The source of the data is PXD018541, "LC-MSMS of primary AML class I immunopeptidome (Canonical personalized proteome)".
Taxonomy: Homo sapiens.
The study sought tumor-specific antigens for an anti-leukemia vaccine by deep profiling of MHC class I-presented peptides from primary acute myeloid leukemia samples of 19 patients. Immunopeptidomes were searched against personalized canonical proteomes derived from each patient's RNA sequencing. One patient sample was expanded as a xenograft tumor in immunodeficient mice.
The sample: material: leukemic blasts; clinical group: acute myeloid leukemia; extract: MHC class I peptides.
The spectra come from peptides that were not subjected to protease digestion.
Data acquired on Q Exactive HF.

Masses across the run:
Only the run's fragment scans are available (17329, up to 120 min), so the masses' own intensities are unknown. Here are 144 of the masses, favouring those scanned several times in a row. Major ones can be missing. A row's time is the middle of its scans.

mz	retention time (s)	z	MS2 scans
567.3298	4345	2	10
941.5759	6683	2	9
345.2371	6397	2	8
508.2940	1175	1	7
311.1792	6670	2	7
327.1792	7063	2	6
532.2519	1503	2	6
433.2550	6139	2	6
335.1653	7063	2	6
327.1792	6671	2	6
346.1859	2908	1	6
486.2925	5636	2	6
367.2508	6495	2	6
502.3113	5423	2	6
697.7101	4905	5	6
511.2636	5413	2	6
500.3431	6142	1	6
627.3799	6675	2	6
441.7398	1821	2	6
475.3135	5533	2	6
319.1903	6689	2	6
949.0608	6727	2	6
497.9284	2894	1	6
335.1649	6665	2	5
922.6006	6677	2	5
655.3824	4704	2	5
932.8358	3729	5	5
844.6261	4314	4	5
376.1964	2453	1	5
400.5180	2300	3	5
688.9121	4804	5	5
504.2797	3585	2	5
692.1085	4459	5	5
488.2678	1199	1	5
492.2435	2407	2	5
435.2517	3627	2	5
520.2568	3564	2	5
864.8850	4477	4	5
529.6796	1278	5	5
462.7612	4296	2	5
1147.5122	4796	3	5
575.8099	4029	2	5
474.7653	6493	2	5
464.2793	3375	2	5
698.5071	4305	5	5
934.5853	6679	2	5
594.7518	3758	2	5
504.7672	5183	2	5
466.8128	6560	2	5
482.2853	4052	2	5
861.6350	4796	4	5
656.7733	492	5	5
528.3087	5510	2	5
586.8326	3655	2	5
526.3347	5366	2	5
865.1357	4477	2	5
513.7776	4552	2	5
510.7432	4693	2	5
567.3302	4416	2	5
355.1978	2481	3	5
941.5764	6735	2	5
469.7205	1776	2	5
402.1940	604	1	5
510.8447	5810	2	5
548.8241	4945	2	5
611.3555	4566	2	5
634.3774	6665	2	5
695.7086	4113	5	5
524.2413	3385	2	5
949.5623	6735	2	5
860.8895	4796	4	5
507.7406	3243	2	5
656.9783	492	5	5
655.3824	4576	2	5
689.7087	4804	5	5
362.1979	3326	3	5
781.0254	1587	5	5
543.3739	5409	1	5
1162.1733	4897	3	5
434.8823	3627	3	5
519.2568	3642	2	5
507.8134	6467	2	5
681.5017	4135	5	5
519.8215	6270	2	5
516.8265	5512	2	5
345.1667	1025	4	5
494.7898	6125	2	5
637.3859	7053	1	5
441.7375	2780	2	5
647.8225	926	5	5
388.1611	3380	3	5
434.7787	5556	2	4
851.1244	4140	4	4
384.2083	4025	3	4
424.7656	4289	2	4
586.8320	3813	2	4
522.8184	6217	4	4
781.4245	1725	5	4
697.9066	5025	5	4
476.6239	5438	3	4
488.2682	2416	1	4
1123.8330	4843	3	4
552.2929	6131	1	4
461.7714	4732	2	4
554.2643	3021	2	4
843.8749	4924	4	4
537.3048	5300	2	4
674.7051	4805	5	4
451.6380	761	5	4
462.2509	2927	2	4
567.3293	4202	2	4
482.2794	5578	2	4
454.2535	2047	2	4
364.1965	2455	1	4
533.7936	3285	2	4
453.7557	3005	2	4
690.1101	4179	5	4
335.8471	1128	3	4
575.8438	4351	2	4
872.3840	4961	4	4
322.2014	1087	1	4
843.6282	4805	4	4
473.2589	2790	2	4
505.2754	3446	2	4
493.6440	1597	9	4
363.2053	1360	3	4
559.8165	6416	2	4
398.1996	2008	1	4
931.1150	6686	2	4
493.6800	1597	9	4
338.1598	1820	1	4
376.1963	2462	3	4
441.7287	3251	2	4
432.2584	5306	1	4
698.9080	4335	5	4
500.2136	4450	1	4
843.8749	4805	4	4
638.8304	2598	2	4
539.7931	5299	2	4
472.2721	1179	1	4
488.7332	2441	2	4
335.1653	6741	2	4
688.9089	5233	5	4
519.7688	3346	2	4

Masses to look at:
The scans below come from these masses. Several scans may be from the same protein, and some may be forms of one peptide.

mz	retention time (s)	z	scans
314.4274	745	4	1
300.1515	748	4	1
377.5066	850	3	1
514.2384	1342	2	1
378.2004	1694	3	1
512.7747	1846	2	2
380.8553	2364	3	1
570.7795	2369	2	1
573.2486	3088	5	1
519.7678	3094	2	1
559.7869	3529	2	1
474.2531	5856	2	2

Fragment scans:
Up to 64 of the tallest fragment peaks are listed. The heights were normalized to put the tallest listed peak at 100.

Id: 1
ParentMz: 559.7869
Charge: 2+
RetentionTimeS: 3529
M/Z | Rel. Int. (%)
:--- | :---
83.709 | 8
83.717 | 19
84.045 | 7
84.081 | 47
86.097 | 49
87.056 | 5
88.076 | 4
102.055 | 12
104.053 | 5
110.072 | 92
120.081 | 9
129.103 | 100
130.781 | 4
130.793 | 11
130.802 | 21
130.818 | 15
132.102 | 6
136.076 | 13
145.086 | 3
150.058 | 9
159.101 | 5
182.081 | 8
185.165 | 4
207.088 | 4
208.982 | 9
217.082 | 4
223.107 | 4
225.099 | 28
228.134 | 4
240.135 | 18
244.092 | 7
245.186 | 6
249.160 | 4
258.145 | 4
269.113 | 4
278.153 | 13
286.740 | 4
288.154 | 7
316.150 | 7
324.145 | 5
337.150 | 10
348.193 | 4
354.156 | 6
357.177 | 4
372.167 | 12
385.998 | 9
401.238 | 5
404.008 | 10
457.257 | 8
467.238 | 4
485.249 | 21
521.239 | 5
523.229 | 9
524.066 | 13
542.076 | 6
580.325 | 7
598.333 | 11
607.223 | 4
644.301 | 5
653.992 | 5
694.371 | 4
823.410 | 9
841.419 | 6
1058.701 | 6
Peak labels: 150.058 (y1 +M), 278.153 (y2 +K), 521.239 (y4 +NE), 225.099 (b2 +HS), 372.167 (b3 +F), 485.249 (b4 +I), 598.333 (b5 +I), 841.419 (b7 +NE), 207.088 (b2-H2O), 354.156 (b3-H2O), 467.238 (b4-H2O), 580.325 (b5-H2O), 694.371 (b6-H2O), 823.410 (b7-H2O), 457.257 (a4), 348.193 (internal SFI), 357.177 (internal INE), 84.045 (immonium E-H2O), 84.081 (immonium K-NH3), 86.097 (immonium L/I), 87.056 (immonium N), 102.055 (immonium E), 104.053 (immonium M), 110.072 (immonium H), 120.081 (immonium F)
Candidate peptides:
* HSFIINEKM (0.99)
Protein: Eukaryotic translation initiation factor 3 subunit C-like protein (EIF3CL, B5ME19) (or a close relative)

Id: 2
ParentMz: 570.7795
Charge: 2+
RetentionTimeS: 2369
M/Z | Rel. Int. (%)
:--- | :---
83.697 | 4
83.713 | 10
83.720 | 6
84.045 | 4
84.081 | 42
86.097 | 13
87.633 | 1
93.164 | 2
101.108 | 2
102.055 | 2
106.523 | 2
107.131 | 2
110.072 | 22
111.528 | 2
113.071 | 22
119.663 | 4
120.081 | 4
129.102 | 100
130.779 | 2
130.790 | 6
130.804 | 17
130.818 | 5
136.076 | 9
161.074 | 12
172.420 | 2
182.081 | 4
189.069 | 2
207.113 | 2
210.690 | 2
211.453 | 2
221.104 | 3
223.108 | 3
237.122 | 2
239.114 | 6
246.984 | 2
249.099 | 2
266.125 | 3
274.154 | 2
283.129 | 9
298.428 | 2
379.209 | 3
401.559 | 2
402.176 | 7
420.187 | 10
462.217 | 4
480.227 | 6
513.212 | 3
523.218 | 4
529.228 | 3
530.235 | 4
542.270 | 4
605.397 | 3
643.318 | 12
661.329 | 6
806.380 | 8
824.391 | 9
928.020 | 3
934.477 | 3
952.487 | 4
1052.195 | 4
Peak labels: 182.081 (y1 +Y), 283.129 (y2 +T), 420.187 (y3 +H), 661.329 (y5 +IQ), 824.391 (y6 +Y), 952.487 (y7 +K), 542.270 (y8 2+ +M), 189.069 (b2 +GM), 480.227 (b4 +KY), 402.176 (y3-H2O), 530.235 (y4-H2O), 643.318 (y5-H2O), 806.380 (y6-H2O), 934.477 (y7-H2O), 462.217 (b4-H2O), 161.074 (a2), 379.209 (internal IQH), 84.045 (immonium Q-NH3), 84.081 (immonium K-NH3), 86.097 (immonium L/I), 101.108 (immonium K), 110.072 (immonium H), 136.076 (immonium Y)
Candidate peptides:
* GMKYIQHTY (0.99)
Protein: Rho GDP-dissociation inhibitor 1 (ARHGDIA, P52565)

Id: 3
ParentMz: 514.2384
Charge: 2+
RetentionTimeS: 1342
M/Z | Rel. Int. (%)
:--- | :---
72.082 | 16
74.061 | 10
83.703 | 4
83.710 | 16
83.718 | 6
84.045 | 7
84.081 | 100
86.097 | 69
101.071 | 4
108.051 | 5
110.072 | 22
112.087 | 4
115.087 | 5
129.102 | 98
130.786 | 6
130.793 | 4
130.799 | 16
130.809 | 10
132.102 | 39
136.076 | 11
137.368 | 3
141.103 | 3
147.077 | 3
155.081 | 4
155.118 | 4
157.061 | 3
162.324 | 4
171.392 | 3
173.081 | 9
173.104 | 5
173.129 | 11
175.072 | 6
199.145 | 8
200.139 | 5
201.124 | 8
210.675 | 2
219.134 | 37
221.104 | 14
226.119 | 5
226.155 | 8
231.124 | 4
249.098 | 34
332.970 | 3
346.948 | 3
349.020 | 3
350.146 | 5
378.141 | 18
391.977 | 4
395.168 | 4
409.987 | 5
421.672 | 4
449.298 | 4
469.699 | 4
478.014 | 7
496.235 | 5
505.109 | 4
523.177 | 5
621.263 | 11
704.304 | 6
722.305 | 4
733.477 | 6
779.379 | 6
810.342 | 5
Peak labels: 132.102 (y1 +L), 219.134 (y2 +S), 779.379 (y7), 249.098 (b2 +(pyro)-QH), 378.141 (b3 +E), 621.263 (b5 +KD), 722.305 (b6 +T), 201.124 (y2-H2O), 704.304 (b6-H2O), 84.045 (a1), 221.104 (a2), 350.146 (a3), 74.061 (immonium T), 84.081 (immonium K-NH3), 86.097 (immonium L/I), 101.071 (immonium Q), 110.072 (immonium H)
Candidate peptides:
* (pyro)-QHEKDTSSL (0.99)
Protein: RUN and FYVE domain-containing protein 1 (RUFY1, Q96T51)

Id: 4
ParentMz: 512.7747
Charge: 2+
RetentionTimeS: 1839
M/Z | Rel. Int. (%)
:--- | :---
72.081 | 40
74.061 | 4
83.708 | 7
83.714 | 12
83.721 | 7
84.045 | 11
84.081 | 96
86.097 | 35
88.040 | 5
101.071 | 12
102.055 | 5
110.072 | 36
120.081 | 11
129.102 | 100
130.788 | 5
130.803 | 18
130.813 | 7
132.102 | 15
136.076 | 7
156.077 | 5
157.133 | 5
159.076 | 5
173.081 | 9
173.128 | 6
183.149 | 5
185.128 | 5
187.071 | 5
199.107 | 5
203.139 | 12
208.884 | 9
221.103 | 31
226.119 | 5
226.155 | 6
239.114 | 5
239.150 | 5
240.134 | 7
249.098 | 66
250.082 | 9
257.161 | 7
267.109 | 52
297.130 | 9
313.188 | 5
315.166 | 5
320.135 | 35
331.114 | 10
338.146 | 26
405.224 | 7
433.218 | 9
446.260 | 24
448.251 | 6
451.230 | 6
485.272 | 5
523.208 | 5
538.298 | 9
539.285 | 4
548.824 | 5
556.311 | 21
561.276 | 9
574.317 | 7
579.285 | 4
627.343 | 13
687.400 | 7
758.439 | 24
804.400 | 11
Peak labels: 132.102 (y1 +L), 203.139 (y2 +A), 446.260 (y4 +KD), 574.317 (y5 +Q), 687.400 (y6 +L), 758.439 (y7 +A), 448.251 (y8 2+ +H), 267.109 (b2 +EH), 338.146 (b3 +A), 451.230 (b4 +L), 226.119 (b4 2+), 579.285 (b5 +Q), 185.128 (y2-H2O), 556.311 (y5-H2O), 249.098 (b2-H2O), 320.135 (b3-H2O), 433.218 (b4-H2O), 561.276 (b5-H2O), 804.400 (b7-H2O), 102.055 (a1), 239.114 (a2), 159.076 (internal DA-CO), 187.071 (internal DA), 257.161 (internal QK), 313.188 (internal ALQ), 315.166 (internal KDA), 485.272 (internal LQKD), 84.045 (immonium E-H2O), 84.081 (immonium K-NH3), 86.097 (immonium L/I), 88.040 (immonium D), 101.071 (immonium Q), 110.072 (immonium H)
Candidate peptides:
* EHALQKDAL (0.99)
Protein: Structural maintenance of chromosomes protein 4 (SMC4, Q9NTJ3)

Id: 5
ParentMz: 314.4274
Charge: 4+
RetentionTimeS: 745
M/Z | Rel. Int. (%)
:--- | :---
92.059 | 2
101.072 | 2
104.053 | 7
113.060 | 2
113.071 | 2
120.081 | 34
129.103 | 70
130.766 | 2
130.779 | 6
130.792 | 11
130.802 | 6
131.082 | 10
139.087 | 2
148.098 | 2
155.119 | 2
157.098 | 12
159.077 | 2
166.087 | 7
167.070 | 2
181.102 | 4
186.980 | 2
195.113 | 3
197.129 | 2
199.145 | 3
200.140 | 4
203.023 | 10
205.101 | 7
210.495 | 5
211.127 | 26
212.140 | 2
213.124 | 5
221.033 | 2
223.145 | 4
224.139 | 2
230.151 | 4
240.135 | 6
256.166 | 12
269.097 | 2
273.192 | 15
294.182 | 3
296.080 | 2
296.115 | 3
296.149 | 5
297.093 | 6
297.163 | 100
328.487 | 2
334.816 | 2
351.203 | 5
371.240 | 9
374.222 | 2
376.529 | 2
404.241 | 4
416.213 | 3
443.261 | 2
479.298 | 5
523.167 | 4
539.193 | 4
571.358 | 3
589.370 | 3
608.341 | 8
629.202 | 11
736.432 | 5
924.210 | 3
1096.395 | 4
Peak labels: 166.087 (y1 +F), 294.182 (y2 +K), 351.203 (y3 +G), 479.298 (y4 +K), 608.341 (y5 +E), 736.432 (y6 +K), 404.241 (y7 2+ +A), 230.151 (b2 +KT), 181.102 (b3 2+ +M), 212.140 (b2-H2O), 213.124 (b2-NH3), 104.053 (immonium M), 120.081 (immonium F)
Candidate peptides:
* KTMSAKEKGKF (0.99)
Protein: High mobility group protein B1 (HMGB1, P09429) (or a close relative)

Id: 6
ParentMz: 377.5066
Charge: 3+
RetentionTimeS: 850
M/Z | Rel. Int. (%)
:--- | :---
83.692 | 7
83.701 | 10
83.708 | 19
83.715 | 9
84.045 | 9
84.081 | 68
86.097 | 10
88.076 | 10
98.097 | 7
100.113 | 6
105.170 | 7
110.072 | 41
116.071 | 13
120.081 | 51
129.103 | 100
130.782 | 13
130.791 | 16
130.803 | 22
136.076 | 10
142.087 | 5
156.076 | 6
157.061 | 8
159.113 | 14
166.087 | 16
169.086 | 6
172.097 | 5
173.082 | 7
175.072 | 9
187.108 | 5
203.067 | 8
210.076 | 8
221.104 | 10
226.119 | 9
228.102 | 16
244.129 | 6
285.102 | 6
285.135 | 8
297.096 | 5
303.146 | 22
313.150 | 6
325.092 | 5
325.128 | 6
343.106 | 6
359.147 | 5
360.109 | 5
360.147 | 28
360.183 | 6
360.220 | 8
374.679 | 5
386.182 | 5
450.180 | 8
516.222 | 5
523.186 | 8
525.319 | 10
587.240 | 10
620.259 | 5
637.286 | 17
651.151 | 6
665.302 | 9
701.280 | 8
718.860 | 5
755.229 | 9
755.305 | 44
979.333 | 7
Peak labels: 166.087 (y1 +F), 303.146 (y2 +H), 450.180 (y3 +M(ox)), 587.240 (y4 +H), 701.280 (y5 +N), 516.222 (y8 2+ +SDK), 187.108 (b2 +VS), 285.135 (y2-H2O), 386.182 (y3-CH4SO), 637.286 (y5-CH4SO), 159.113 (a2), 84.081 (immonium K-NH3), 110.072 (immonium H), 120.081 (immonium F)
Candidate peptides:
* VSDKNHM(ox)HF (0.99)
Protein: FACT complex subunit SPT16 (SUPT16H, Q9Y5B9)

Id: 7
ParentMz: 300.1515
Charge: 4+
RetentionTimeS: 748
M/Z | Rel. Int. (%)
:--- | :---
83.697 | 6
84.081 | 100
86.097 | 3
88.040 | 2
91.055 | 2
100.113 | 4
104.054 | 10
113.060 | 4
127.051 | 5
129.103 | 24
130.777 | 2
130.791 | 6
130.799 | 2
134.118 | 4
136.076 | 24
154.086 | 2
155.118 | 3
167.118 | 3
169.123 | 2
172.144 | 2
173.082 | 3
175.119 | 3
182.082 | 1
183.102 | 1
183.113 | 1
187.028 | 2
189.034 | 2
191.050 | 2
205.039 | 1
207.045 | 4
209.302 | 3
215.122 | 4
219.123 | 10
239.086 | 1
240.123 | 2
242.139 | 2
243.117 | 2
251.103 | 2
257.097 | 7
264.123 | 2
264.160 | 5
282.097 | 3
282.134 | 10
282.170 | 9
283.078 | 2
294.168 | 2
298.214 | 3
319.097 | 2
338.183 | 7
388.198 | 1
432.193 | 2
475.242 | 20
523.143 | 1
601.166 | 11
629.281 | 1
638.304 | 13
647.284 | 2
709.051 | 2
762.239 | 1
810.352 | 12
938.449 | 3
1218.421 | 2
Peak labels: 182.082 (y1 +Y), 338.183 (y2 +R), 475.242 (y3 +H), 638.304 (y4 +Y), 810.352 (y6 +GD), 938.449 (y7 +K), 243.117 (b2-NH3), 432.193 (internal MKGD), 84.081 (immonium K-NH3), 88.040 (immonium D), 104.054 (immonium M), 136.076 (immonium Y)
Candidate peptides:
* KMKGDYHRY (0.99)
Protein: 14-3-3 protein epsilon (YWHAE, P62258)

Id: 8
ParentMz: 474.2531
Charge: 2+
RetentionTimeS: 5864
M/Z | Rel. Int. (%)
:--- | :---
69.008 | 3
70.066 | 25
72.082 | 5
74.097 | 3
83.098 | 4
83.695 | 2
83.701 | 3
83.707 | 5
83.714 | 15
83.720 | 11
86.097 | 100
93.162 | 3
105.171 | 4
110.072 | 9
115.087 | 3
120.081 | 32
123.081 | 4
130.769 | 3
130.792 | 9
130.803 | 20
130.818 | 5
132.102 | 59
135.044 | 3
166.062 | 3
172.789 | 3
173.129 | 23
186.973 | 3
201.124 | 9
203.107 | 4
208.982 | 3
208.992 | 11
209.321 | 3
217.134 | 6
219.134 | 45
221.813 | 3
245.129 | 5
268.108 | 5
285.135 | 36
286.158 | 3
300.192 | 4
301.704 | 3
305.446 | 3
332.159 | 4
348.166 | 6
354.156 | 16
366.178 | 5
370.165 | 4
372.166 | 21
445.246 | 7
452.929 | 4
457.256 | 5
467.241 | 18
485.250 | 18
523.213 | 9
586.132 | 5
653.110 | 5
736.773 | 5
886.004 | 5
Peak labels: 132.102 (y1 +L), 219.134 (y2 +S), 285.135 (b2 +FH), 372.166 (b3 +S), 485.250 (b4 +L), 201.124 (y2-H2O), 445.246 (y4-H2O), 354.156 (b3-H2O), 467.241 (b4-H2O), 457.256 (a4), 217.134 (internal PF-CO), 245.129 (internal PF), 332.159 (internal PFS), 70.066 (immonium P), 86.097 (immonium L/I), 110.072 (immonium H), 120.081 (immonium F)
Candidate peptides:
* FHSLPFSL (0.98)
Protein: Ubiquitin carboxyl-terminal hydrolase CYLD (CYLD, Q9NQC7)

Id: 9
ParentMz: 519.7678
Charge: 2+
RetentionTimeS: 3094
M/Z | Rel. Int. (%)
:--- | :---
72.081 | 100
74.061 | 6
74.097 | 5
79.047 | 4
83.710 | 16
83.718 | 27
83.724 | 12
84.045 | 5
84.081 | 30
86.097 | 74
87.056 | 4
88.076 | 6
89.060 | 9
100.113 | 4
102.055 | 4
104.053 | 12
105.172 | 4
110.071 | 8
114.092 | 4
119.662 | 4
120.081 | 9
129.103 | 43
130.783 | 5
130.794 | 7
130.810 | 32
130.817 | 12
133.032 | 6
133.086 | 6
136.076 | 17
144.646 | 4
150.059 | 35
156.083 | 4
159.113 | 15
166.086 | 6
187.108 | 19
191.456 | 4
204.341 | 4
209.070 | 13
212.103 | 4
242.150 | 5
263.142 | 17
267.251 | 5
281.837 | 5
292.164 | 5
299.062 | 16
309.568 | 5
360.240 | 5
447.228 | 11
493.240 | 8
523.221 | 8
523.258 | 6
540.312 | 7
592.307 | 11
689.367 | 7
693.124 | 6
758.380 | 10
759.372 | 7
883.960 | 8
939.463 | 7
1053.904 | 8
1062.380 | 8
Peak labels: 150.059 (y1 +M), 263.142 (y2 +L), 447.228 (y4 +PS), 939.463 (y8), 187.108 (b2 +VS), 592.307 (b5 +YKN), 689.367 (b6 +P), 758.380 (b7-H2O), 759.372 (b7-NH3), 159.113 (a2), 212.103 (internal NP), 292.164 (internal YK), 493.240 (internal SYKN), 72.081 (immonium V), 84.081 (immonium K-NH3), 86.097 (immonium L/I), 87.056 (immonium N), 104.053 (immonium M), 136.076 (immonium Y)
Candidate peptides:
* VSYKNPSLM (0.99)
Protein: FACT complex subunit SPT16 (SUPT16H, Q9Y5B9)

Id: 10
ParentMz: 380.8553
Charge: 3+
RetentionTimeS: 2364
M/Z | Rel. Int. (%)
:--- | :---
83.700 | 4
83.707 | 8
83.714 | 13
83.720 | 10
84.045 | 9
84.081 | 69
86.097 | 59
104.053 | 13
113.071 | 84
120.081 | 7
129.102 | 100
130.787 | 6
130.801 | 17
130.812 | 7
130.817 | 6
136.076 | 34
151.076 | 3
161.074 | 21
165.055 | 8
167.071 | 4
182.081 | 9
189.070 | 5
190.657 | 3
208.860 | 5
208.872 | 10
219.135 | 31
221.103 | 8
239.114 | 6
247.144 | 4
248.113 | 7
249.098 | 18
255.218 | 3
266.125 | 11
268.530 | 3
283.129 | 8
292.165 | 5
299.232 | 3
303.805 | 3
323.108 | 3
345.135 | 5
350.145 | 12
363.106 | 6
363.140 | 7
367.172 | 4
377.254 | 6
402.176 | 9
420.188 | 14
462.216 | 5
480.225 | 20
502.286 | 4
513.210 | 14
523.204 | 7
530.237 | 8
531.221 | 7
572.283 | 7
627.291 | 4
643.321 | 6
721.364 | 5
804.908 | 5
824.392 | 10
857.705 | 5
Same neutral mass as scan 2, at another charge and at about the same time. Shared peaks include scan 2's b2, b4, y1, y2, y3 and y6.
Peak labels: 182.081 (y1 +Y), 283.129 (y2 +T), 420.188 (y3 +H), 824.392 (y6 +YIQ), 189.070 (b2 +GM), 480.225 (b4 +KY), 721.364 (b6 +IQ), 402.176 (y3-H2O), 530.237 (y4-H2O), 531.221 (y4-NH3), 643.321 (y5-H2O), 462.216 (b4-H2O), 161.074 (a2), 367.172 (internal QHT), 84.045 (immonium Q-NH3), 84.081 (immonium K-NH3), 86.097 (immonium L/I), 104.053 (immonium M), 136.076 (immonium Y)
Candidate peptides:
* GMKYIQHTY (0.99)
Protein: Rho GDP-dissociation inhibitor 1 (ARHGDIA, P52565)

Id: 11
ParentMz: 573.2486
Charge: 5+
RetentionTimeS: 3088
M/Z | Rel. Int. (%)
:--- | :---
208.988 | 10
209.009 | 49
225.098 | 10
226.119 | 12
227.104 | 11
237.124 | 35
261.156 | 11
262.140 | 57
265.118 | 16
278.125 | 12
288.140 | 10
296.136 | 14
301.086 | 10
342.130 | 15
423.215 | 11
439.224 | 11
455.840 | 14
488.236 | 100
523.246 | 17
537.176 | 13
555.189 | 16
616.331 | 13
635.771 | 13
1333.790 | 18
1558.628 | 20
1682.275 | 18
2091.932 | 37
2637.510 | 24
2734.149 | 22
Peak labels: none
Candidate peptides: none found

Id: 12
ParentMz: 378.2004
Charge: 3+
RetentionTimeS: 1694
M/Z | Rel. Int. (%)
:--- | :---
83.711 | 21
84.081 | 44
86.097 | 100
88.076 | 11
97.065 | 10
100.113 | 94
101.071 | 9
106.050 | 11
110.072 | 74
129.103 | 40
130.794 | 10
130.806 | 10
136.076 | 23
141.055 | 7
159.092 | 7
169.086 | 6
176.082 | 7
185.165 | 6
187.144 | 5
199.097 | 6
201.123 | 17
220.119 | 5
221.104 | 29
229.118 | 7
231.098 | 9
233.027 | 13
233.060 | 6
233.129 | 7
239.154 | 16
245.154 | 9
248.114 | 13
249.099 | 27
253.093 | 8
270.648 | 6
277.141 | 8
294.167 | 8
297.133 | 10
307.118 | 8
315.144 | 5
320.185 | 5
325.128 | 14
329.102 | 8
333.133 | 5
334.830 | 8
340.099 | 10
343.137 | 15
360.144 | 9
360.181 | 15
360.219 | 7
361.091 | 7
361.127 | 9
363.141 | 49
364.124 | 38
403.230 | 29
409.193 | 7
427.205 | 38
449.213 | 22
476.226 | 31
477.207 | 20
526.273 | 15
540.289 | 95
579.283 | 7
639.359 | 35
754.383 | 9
Peak labels: 403.230 (y3 +RDL), 540.289 (y4 +H), 270.648 (y4 2+), 639.359 (y5 +V), 320.185 (y5 2+), 229.118 (y2-H2O), 248.114 (b2-H2O), 249.099 (b2-NH3), 363.141 (b3-H2O), 364.124 (b3-NH3), 476.226 (b4-H2O), 477.207 (b4-NH3), 101.071 (a1), 253.093 (internal HD), 294.167 (internal HR), 409.193 (internal HRD), 86.097 (immonium L/I), 110.072 (immonium H)
Candidate peptides:
* QHDIVHRDL (0.90)
Protein: Calcium/calmodulin-dependent protein kinase type II subunit gamma (CAMK2G, Q13555)

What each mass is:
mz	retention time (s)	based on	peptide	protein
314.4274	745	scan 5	KTMSAKEKGKF	HMGB1 (or a close relative)
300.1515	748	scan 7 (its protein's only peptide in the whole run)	KMKGDYHRY	YWHAE (rests on one peptide)
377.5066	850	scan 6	VSDKNHM(ox)HF	SUPT16H
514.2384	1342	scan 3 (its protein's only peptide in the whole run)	(pyro)-QHEKDTSSL	RUFY1 (rests on one peptide)
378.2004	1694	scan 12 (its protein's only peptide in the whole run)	QHDIVHRDL	CAMK2G (rests on one peptide)
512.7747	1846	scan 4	EHALQKDAL	SMC4
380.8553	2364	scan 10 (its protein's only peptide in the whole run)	GMKYIQHTY	ARHGDIA (rests on one peptide)
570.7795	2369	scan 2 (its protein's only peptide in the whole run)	GMKYIQHTY	ARHGDIA (rests on one peptide)
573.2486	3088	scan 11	unlabelled	-
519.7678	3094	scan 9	VSYKNPSLM	SUPT16H
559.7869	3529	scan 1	HSFIINEKM	EIF3CL (or a close relative)
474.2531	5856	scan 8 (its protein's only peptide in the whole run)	FHSLPFSL	CYLD (rests on one peptide)

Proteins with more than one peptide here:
- Scans 6 and 9: 2 peptides of FACT complex subunit SPT16 (SUPT16H, Q9Y5B9). These scans cover residues 260-268 and 510-518 of its 1047 residues.